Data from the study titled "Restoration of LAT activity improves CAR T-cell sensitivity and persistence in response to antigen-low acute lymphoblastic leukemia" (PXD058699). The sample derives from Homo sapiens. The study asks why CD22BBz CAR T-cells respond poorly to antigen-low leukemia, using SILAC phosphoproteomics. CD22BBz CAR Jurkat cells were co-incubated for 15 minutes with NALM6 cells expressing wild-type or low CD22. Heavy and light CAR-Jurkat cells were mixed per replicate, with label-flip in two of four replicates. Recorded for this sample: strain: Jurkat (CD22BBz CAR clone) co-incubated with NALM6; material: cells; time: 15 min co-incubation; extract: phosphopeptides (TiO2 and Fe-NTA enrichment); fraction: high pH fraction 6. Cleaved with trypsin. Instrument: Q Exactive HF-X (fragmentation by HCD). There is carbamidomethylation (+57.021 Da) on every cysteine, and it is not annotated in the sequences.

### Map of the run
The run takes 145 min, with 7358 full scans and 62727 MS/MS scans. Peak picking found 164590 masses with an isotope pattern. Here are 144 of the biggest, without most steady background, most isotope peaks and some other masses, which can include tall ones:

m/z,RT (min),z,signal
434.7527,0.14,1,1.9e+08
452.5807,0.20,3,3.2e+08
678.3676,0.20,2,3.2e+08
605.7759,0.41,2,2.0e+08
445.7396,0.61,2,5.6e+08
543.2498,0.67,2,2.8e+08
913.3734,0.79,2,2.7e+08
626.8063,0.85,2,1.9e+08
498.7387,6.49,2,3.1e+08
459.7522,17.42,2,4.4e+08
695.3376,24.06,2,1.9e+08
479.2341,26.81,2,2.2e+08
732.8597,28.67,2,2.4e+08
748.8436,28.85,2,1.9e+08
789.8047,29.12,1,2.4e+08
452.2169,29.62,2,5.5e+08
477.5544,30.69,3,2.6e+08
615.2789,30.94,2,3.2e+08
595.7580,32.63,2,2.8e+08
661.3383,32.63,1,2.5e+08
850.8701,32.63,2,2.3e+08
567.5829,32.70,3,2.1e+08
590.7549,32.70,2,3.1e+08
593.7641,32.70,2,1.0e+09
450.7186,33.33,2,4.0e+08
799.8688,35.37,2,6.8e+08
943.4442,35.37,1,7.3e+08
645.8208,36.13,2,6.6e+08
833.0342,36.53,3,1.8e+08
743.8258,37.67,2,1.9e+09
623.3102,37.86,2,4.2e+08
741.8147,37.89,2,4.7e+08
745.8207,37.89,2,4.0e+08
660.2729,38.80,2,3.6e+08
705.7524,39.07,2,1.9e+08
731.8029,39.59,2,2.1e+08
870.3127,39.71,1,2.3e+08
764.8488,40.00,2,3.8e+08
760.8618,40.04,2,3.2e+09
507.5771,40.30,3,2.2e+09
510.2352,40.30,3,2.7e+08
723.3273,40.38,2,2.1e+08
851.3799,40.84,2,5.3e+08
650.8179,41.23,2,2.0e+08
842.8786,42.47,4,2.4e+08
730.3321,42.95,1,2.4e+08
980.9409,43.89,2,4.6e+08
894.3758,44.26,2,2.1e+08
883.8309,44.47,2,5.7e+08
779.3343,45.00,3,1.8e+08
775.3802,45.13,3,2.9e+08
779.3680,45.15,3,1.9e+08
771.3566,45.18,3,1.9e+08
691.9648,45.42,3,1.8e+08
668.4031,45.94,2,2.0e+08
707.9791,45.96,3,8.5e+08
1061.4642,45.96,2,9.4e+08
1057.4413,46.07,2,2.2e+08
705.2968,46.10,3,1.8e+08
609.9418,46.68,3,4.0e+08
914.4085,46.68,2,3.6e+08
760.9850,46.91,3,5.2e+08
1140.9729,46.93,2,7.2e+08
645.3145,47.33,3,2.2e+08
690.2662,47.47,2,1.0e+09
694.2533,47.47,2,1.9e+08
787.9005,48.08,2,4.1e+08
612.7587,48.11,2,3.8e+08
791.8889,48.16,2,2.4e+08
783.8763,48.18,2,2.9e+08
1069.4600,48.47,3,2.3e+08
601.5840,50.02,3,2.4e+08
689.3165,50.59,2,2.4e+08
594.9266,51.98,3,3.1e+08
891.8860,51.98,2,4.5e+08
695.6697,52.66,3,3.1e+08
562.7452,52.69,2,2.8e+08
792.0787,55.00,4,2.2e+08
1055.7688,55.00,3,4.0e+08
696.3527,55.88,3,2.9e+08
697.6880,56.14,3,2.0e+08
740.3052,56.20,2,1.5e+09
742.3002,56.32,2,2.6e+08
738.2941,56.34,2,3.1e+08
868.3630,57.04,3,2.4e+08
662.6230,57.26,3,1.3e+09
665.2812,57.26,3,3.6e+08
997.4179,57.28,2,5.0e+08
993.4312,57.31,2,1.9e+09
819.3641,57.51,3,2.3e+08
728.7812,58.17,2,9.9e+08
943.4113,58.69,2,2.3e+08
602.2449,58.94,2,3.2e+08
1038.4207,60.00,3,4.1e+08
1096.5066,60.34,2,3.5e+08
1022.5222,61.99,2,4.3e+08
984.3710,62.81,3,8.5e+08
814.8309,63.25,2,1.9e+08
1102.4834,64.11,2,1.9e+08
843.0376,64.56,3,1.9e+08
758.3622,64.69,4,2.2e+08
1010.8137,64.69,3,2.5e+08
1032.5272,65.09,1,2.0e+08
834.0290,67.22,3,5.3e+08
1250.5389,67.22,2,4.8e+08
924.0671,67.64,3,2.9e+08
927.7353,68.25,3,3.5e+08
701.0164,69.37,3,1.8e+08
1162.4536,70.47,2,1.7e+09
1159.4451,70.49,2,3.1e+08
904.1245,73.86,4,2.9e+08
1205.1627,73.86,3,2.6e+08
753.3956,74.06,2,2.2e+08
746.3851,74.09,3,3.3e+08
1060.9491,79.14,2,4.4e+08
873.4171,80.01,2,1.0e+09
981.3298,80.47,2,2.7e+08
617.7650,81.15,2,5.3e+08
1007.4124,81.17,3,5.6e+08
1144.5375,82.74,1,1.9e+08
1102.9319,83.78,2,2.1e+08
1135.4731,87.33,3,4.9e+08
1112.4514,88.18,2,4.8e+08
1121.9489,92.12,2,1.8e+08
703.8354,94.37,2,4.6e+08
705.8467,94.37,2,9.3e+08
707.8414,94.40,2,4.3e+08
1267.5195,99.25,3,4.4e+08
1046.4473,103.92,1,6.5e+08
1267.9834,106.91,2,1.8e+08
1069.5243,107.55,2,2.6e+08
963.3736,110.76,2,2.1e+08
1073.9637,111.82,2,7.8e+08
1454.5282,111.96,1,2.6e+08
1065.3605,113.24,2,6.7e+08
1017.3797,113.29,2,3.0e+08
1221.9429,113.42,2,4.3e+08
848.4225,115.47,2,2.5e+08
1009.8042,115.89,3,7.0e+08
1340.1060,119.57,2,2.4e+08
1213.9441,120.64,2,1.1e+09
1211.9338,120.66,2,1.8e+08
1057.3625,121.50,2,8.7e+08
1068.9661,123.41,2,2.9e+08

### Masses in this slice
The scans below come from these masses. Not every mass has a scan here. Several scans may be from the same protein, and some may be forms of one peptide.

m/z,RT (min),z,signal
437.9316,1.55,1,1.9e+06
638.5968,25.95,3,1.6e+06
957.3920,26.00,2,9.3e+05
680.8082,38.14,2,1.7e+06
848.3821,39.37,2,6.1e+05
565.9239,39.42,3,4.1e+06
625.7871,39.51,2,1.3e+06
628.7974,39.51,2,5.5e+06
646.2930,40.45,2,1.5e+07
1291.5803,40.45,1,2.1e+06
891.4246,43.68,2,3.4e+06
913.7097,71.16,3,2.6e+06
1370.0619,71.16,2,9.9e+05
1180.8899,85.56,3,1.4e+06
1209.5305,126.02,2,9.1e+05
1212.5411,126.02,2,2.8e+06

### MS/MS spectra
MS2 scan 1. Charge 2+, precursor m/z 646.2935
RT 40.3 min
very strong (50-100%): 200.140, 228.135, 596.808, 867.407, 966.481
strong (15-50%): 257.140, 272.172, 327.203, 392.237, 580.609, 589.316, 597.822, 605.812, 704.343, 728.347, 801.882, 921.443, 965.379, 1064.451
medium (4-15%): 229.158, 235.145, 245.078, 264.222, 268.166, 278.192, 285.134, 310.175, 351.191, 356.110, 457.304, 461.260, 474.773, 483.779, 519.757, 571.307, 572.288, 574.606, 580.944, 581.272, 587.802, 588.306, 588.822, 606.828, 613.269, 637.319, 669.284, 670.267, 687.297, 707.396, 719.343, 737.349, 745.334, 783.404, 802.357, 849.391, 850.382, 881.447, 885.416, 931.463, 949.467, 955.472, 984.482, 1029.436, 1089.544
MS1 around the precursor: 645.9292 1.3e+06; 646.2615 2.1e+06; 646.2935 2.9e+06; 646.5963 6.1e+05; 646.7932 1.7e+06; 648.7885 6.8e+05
Peak labels:
mz,ion
392.237,y3 +PNR[Label:13C(6)]
687.297,y5 +QS[Phospho]
965.379,y7 +YD
1064.451,y8 +V
228.135,b2 +NL
327.203,b3 +V
461.260,y4-H3PO4
589.316,y5-H3PO4
669.284,y5-H2O
670.267,y5-NH3
704.343,y6-H3PO4
867.407,y7-H3PO4
966.481,y8-H3PO4
310.175,b3-NH3
200.140,a2
Call: NLVYDQS[Phospho]PNR[Label:13C(6)]
Confidence in the match: high
From: Nuclear distribution protein nudE homolog 1 (NDE1, Q9NXR1)

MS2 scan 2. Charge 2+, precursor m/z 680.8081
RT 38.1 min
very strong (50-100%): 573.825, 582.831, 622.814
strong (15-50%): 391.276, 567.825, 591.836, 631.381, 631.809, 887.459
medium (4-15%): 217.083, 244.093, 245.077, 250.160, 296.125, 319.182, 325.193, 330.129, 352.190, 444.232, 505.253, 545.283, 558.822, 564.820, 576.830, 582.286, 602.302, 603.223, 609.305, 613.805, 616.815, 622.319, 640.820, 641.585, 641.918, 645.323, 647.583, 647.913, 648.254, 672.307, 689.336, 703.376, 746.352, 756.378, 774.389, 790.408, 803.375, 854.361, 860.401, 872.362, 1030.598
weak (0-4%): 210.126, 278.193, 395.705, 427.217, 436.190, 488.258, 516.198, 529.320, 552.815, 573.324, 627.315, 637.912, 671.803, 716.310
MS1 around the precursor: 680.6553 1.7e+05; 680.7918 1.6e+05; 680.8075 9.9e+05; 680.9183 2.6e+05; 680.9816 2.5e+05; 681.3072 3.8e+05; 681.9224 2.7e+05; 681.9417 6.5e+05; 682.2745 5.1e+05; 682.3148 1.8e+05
Peak labels:
mz,ion
391.276,y3 +PLR[Label:13C(6)]
250.160,b2 +R[Label:13C(6)]S
603.223,b5 +S[Phospho]GE
716.310,b6 +L
319.182,b3-H3PO4
505.253,b5-H3PO4
872.362,b8-H3PO4
631.809,precursor-H3PO4^2
671.803,precursor-H2O^2
672.307,precursor-NH3^2
Call: R[Label:13C(6)]SS[Phospho]GELSS[Phospho]PLR[Label:13C(6)]
Confidence in the match: low
Runners-up: R[Label:13C(6)]S[Phospho]SGELSS[Phospho]PLR[Label:13C(6)] (very low); R[Label:13C(6)]SS[Phospho]GELS[Phospho]SPLR[Label:13C(6)] (very low)
From: Scavenger receptor class F member 1 (SCARF1, Q14162), if the peptide is right

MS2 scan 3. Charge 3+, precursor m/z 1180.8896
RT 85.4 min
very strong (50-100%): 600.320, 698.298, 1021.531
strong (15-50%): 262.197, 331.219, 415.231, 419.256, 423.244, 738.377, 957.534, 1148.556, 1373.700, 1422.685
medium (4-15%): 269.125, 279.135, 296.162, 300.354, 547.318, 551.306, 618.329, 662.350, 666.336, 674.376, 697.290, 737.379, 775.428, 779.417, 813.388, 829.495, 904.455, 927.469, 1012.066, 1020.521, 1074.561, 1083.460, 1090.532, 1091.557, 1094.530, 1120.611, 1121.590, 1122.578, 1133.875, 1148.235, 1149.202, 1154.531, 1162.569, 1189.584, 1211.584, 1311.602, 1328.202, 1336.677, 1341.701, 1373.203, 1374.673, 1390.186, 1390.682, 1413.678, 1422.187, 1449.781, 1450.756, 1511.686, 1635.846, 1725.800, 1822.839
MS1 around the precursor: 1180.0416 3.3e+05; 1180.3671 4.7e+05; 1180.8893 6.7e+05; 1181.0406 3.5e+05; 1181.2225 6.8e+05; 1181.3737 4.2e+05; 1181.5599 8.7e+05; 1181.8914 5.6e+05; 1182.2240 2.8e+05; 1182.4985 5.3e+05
Peak labels:
mz,ion
738.377,y7
1021.531,y10 +PSV
1336.677,y13 +SEV
1635.846,y16 +SVL
1422.187,y27^2
262.197,b2 +R[Label:13C(6)]V
698.298,b6
927.469,b8 +PK[Label:2H(4)]
674.376,y7-CH4SO
957.534,y10-CH4SO
1373.203,y27-H3PO4^2
1390.186,y27-CH4SO^2
1413.678,y27-NH3^2
331.219,b3-H3PO4
600.320,b6-H3PO4
829.495,b8-H3PO4
1511.686,b14-H3PO4
1211.584,b23-H3PO4^2
1148.235,precursor-H3PO4^3
1373.700,y27-H3PO4^2 iso1
1390.682,y27-CH4SO^2 iso1
1422.685,y27^2 iso1
Call: R[Label:13C(6)]VS[Phospho]GPDPK[Label:2H(4)]PGSNCS[Phospho]PAQSVLSEVPSVPTNGM[Oxidation]AK[Label:2H(4)]
Confidence in the match: medium
Runners-up: R[Label:13C(6)]VS[Phospho]GPDPK[Label:2H(4)]PGS[Phospho]NCSPAQSVLSEVPSVPTNGM[Oxidation]AK[Label:2H(4)] (very low)
From: Ubiquitin-like modifier-activating enzyme 1 (UBA1, P22314)

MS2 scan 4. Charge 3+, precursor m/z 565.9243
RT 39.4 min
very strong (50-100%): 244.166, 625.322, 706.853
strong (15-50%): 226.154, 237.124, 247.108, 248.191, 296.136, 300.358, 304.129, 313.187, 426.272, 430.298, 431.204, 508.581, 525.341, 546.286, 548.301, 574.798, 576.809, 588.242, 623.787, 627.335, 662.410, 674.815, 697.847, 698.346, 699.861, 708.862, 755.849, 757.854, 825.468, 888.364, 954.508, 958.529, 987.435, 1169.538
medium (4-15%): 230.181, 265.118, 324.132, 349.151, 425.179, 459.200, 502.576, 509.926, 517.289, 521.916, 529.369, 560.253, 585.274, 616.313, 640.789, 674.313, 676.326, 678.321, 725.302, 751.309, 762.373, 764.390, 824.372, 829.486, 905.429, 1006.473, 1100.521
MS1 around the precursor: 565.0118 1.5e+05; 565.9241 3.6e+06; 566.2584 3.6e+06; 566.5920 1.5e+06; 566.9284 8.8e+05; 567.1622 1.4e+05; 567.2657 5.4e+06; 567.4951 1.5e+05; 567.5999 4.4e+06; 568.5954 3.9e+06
Peak labels:
mz,ion
244.166,y2 +PK
623.787,y10^2
674.313,y11^2 +T
755.849,y12^2 +Y
349.151,b3 +GQY
226.154,y2-H2O
313.187,y3-H3PO4
426.272,y4-H3PO4
525.341,y5-H3PO4
662.410,y6-H3PO4
825.468,y7-H3PO4
905.429,y7-H2O
954.508,y8-H3PO4
546.286,y9-H3PO4^2
574.798,y10-H3PO4^2
625.322,y11-H3PO4^2
706.853,y12-H3PO4^2
560.253,precursor-NH3^3
237.124,int. YT-CO
247.108,int. YT-H2O
265.118,int. YT
296.136,int. TGH
324.132,int. GHE
425.179,int. TGHE
459.200,int. YTGH
Call: GQYTGHEYHVLS[Phospho]PK
Confidence in the match: high
From: Microtubule organization protein AKNA (AKNA, Q7Z591)

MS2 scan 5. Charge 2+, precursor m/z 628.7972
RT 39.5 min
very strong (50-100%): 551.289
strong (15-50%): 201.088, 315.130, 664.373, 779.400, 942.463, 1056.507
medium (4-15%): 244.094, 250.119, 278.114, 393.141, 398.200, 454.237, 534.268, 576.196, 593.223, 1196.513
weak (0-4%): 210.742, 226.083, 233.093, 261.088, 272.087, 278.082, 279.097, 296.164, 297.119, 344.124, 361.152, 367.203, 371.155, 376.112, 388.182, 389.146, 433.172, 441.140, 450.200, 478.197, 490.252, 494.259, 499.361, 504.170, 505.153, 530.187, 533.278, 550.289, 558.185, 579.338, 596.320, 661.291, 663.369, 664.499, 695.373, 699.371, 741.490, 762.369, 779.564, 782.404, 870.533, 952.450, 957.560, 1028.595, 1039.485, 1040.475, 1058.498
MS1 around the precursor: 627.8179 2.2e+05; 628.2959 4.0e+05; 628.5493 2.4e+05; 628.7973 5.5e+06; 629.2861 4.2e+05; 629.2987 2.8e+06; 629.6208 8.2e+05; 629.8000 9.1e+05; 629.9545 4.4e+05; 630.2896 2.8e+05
Peak labels:
mz,ion
296.164,y2 +DR[Label:13C(6)]
367.203,y3 +A
454.237,y4 +S
551.289,y5 +P
664.373,y6 +I
779.400,y7 +D
942.463,y8 +Y
1056.507,y9 +N
201.088,b2 +AE
315.130,b3 +N
478.197,b4 +Y
593.223,b5 +D
533.278,y5-H2O
762.369,y7-NH3
1039.485,y9-NH3
297.119,b3-H2O
576.196,b5-NH3
450.200,a4
226.083,int. EN-H2O
244.094,int. EN
250.119,int. NY-CO
278.114,int. NY
279.097,int. YD
371.155,int. PSAD
393.141,int. NYD
Call: AENYDIPSADR[Label:13C(6)]
Confidence in the match: high
From: Ubiquitin-like modifier-activating enzyme 1 (UBA1, P22314)

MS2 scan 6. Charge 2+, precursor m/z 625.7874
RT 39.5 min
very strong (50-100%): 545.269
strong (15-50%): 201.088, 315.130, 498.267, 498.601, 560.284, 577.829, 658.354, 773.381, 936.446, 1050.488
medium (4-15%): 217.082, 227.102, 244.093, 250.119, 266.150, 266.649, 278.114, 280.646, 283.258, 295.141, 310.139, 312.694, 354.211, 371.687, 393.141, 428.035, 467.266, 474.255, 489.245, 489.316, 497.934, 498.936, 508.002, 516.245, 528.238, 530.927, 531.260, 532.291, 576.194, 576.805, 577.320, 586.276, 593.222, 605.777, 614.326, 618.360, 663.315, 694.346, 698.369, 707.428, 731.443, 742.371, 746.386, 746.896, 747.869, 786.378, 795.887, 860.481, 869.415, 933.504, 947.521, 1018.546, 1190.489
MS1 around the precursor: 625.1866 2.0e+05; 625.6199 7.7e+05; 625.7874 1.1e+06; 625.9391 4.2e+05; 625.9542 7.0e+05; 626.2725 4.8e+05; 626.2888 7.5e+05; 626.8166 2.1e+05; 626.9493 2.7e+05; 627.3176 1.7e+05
Against scan 5, the neutral mass is about 6.02 Da lighter. Shared peaks include scan 5's b2, b3 and b5. Moved by the same mass: that scan's y5 to 545.269, y6 to 658.354, y7 to 773.381, y8 to 936.446, y9 to 1050.488.
Peak labels:
mz,ion
545.269,y5
658.354,y6 +I
773.381,y7 +D
936.446,y8 +Y
1050.488,y9 +N
201.088,b2 +AE
315.130,b3 +N
593.222,b5 +YD
528.238,y5-NH3
576.194,b5-NH3
393.141,int. NYD
Call: AENYDIPSADR
Confidence in the match: high
From: Ubiquitin-like modifier-activating enzyme 1 (UBA1, P22314)

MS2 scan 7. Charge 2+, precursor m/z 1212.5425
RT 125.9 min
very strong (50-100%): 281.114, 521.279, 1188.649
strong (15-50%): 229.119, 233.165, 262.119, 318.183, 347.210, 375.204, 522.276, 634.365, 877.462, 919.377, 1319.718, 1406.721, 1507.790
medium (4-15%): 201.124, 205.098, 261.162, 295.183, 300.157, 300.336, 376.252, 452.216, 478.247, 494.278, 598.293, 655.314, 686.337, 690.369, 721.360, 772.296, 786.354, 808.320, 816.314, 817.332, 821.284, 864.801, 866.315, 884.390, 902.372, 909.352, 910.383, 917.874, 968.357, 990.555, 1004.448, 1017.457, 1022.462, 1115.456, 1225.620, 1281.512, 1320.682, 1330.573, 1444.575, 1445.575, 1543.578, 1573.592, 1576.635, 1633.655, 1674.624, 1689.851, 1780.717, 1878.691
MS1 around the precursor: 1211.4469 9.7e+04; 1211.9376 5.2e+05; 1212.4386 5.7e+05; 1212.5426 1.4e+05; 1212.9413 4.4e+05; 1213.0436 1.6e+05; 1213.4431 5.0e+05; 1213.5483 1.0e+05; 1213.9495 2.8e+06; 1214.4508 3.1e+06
Peak labels:
mz,ion
295.183,y2 +NR[Label:13C(6)]
521.279,y4 +PE
634.365,y5 +L
877.462,y7 +GW
990.555,y8 +L
1188.649,y10 +PT
1406.721,y12 +SM
1507.790,y13 +T
452.216,b5-H3PO4
Call: GDLS[Phospho]PSS[Phospho]LTSMPTLGWLPENR[Label:13C(6)]
Confidence in the match: low
Runners-up: GDLS[Phospho]PS[Phospho]SLTSMPTLGWLPENR[Label:13C(6)] (very low)
From: Microtubule organization protein AKNA (AKNA, Q7Z591)

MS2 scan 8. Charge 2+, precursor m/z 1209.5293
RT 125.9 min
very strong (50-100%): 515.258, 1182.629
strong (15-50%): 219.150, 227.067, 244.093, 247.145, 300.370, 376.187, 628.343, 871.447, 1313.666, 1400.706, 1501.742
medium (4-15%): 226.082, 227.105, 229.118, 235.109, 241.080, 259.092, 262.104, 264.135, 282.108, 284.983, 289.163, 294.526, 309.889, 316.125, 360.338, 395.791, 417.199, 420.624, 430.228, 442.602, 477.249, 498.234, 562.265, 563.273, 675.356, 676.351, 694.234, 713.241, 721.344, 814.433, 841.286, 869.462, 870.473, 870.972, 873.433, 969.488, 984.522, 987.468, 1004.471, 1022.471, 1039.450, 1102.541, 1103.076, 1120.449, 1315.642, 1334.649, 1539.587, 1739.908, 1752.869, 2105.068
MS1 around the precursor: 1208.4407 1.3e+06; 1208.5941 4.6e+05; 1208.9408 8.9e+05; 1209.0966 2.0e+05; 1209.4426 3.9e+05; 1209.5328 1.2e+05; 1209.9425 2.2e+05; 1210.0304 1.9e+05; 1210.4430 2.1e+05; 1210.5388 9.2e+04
Peak labels:
mz,ion
289.163,y2 +NR
515.258,y4 +PE
628.343,y5 +L
814.433,y6 +W
871.447,y7 +G
984.522,y8 +L
1182.629,y10 +PT
1313.666,y11 +M
1400.706,y12 +S
1501.742,y13 +T
498.234,y4-NH3
226.082,int. EN-H2O
227.105,int. PE
229.118,int. DL
244.093,int. EN
Call: GDLS[Phospho]PSS[Phospho]LTSMPTLGWLPENR
Confidence in the match: low
Runners-up: GDLS[Phospho]PS[Phospho]SLTSMPTLGWLPENR (low); GDLSPS[Phospho]S[Phospho]LTSMPTLGWLPENR (very low)
From: Microtubule organization protein AKNA (AKNA, Q7Z591)

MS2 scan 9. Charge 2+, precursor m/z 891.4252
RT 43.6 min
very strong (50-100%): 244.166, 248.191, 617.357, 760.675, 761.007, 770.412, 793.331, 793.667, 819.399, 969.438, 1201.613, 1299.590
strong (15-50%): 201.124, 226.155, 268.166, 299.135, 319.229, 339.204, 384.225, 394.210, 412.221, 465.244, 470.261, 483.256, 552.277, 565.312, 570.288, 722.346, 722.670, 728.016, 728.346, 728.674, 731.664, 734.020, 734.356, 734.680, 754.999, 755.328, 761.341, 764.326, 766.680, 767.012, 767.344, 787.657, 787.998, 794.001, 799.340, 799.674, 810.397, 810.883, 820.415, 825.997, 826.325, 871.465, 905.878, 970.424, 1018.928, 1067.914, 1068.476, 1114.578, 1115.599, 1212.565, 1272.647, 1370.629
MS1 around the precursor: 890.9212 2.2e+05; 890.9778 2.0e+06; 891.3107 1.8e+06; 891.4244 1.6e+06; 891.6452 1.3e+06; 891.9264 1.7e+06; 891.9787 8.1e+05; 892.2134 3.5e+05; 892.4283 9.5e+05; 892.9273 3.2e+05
Peak labels:
mz,ion
248.191,y2 +PK[Label:2H(4)]
319.229,y3 +A
617.357,y6 +PNS
969.438,y9 +GQS[Phospho]
1212.565,y12 +GSV
1299.590,y13 +S
1370.629,y14 +A
819.399,y17^2 +PGL
299.135,b4
412.221,b5 +L
483.256,b6 +A
570.288,b7 +S
871.465,y9-H3PO4
1114.578,y12-H3PO4
1201.613,y13-H3PO4
1272.647,y14-H3PO4
770.412,y17-H3PO4^2
810.397,y17-H2O^2
810.883,y17-NH3^2
394.210,b5-H2O
465.244,b6-H2O
552.277,b7-H2O
384.225,a5
268.166,int. PGL
339.204,int. PGLA
Call: GSPGLASGSVGQS[Phospho]PNSAPK[Label:2H(4)]
Confidence in the match: high
From: Scavenger receptor class F member 1 (SCARF1, Q14162)

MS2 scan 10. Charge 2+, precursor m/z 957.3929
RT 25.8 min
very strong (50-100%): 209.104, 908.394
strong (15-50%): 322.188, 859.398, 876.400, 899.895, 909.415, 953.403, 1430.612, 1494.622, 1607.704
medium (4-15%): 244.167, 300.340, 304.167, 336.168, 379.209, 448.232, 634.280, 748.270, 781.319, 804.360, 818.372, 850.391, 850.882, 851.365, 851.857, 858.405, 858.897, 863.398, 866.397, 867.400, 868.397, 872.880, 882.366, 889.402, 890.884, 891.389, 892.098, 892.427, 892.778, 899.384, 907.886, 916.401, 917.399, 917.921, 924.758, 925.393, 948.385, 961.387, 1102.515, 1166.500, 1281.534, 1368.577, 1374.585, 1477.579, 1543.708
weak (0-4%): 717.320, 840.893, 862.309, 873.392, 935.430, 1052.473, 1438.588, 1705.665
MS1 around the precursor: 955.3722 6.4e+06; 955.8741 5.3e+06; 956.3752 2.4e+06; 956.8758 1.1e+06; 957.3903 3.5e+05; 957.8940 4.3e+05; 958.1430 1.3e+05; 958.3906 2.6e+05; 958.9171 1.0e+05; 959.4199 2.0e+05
Peak labels:
mz,ion
304.167,y2 +ER
634.280,y5 +SNE
781.319,y6 +M[Oxidation]
882.366,y7 +T
953.403,y8 +A
1052.473,y9 +V
1166.500,y10 +N
1281.534,y11 +D
1368.577,y12 +S
1705.665,y15 +LGS[Phospho]
209.104,b2 +AH
322.188,b3 +L
379.209,b4 +G
748.270,b7 +S[Phospho]SD
862.309,b8 +N
961.387,b9 +V
717.320,y6-CH4SO
818.372,y7-CH4SO
889.402,y8-CH4SO
1102.515,y10-CH4SO
1494.622,y14-H3PO4
1607.704,y15-H3PO4
804.360,y15-H3PO4^2
872.880,y16-H3PO4^2
448.232,b5-H3PO4
863.398,b9-H3PO4
908.394,precursor-H3PO4^2
925.393,precursor-CH4SO^2
948.385,precursor-H2O^2
Call: AHLGS[Phospho]SDNVATM[Oxidation]SNEER
Confidence in the match: fairly high
From: Soluble lamin-associated protein of 75 kDa (FAM169A, Q9Y6X4)

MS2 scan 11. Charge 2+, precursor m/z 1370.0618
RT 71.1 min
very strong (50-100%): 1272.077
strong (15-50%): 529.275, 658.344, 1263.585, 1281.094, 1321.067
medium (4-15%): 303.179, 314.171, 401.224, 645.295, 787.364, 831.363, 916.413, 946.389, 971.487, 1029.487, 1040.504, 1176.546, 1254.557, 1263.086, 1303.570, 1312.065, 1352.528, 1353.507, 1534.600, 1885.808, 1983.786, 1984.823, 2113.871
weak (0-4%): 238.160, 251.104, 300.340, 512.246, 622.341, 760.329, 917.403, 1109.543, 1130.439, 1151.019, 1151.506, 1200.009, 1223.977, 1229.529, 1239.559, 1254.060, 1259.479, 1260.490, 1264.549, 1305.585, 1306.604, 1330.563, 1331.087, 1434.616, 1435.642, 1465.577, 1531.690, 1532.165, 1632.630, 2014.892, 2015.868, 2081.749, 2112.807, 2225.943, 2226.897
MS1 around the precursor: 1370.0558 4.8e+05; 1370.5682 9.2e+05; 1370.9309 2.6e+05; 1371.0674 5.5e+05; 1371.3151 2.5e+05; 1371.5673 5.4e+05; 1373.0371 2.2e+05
Peak labels:
mz,ion
303.179,y2 +QR
529.275,y4 +PE
787.364,y6 +EE
916.413,y7 +E
1029.487,y8 +L
1176.546,y9 +F
1305.585,y10 +E
1434.616,y11 +E
2081.749,y16
658.344,b6
971.487,b9 +PSE
512.246,y4-NH3
1200.009,y20-H3PO4^2
1264.549,y21-H3PO4^2
1040.504,b10-H3PO4
1465.577,b13-H3PO4
1983.786,b17-H3PO4
1321.067,precursor-H3PO4^2
Call: LESTARPSES[Phospho]S[Phospho]EEFLEEEPEQR
Confidence in the match: fairly high
Runners-up: LESTARPS[Phospho]ESS[Phospho]EEFLEEEPEQR (very low)
From: Soluble lamin-associated protein of 75 kDa (FAM169A, Q9Y6X4)

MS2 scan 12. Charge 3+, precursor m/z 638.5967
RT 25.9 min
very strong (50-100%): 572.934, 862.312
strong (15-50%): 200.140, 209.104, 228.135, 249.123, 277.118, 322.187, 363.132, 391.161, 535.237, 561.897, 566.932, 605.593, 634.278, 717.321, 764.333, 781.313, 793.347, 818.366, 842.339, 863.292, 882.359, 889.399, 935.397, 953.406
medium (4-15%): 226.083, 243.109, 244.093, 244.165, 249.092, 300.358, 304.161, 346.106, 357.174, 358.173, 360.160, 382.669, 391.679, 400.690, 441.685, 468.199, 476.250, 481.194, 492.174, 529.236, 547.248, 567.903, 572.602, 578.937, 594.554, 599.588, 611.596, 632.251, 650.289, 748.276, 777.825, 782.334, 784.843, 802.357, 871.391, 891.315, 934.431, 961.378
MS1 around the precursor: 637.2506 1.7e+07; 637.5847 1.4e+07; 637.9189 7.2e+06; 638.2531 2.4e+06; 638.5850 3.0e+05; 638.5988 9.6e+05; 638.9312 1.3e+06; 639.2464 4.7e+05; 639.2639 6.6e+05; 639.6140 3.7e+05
Same neutral mass as scan 10, at another charge and at about the same time. The peaks in common include scan 10's b7, b8, b9, y2, y5, y6, y7 and y8.
Peak labels:
mz,ion
304.161,y2 +ER
547.248,y4 +NE
634.278,y5 +S
781.313,y6 +M[Oxidation]
391.161,y6^2
882.359,y7 +T
441.685,y7^2
953.406,y8 +A
209.104,b2 +AH
322.187,b3 +L
748.276,b7
862.312,b8 +N
961.378,b9 +V
481.194,b9^2
529.236,y4-H2O
717.321,y6-CH4SO
818.366,y7-CH4SO
889.399,y8-CH4SO
935.397,y8-H2O
468.199,y8-H2O^2
650.289,b7-H3PO4
764.333,b8-H3PO4
382.669,b8-H3PO4^2
934.431,b10-H3PO4
Call: AHLGS[Phospho]SDNVATM[Oxidation]SNEER
Confidence in the match: low
Runners-up: AHLGSS[Phospho]DNVATM[Oxidation]SNEER (low)
From: Soluble lamin-associated protein of 75 kDa (FAM169A, Q9Y6X4)

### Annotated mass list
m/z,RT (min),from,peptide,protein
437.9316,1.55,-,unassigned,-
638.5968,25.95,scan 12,AHLGS[Phospho]SDNVATM[Oxidation]SNEER (site uncertain),FAM169A
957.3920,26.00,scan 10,AHLGS[Phospho]SDNVATM[Oxidation]SNEER,FAM169A
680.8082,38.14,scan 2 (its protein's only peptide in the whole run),R[Label:13C(6)]SS[Phospho]GELSS[Phospho]PLR[Label:13C(6)] (only a guess),"SCARF1, if the peptide is right (rests on one peptide)"
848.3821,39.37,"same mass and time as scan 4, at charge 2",GQYTGHEYHVLS[Phospho]PK,AKNA
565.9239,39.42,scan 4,GQYTGHEYHVLS[Phospho]PK,AKNA
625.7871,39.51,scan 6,AENYDIPSADR,UBA1
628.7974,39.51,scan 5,AENYDIPSADR[Label:13C(6)],UBA1
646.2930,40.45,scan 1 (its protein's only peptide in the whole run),NLVYDQS[Phospho]PNR[Label:13C(6)],NDE1 (rests on one peptide)
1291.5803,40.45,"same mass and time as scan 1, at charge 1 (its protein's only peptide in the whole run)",NLVYDQS[Phospho]PNR[Label:13C(6)],NDE1 (rests on one peptide)
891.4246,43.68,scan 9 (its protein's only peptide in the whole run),GSPGLASGSVGQS[Phospho]PNSAPK[Label:2H(4)],SCARF1 (rests on one peptide)
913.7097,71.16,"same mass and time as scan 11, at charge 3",LESTARPSES[Phospho]S[Phospho]EEFLEEEPEQR (site uncertain),FAM169A
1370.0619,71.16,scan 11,LESTARPSES[Phospho]S[Phospho]EEFLEEEPEQR (site uncertain),FAM169A
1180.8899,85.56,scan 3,R[Label:13C(6)]VS[Phospho]GPDPK[Label:2H(4)]PGSNCS[Phospho]PAQSVLSEVPSVPTNGM[Oxidation]AK[Label:2H(4)] (site uncertain),UBA1
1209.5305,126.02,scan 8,GDLS[Phospho]PSS[Phospho]LTSMPTLGWLPENR (site uncertain),AKNA
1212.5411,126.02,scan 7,GDLS[Phospho]PSS[Phospho]LTSMPTLGWLPENR[Label:13C(6)] (site uncertain),AKNA

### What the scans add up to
- Scans 3, 5 and 6: 2 peptides of Ubiquitin-like modifier-activating enzyme 1 (UBA1, P22314). These scans cover residues 11-43 and 870-880 of its 1058 residues.
- Scans 4, 7 and 8: 2 peptides of Microtubule organization protein AKNA (AKNA, Q7Z591). These scans cover residues 531-551 and 1217-1230 of its 1439 residues.
- Scans 10, 11 and 12: 2 peptides of Soluble lamin-associated protein of 75 kDa (FAM169A, Q9Y6X4). These scans cover residues 369-390 and 522-538 of its 670 residues.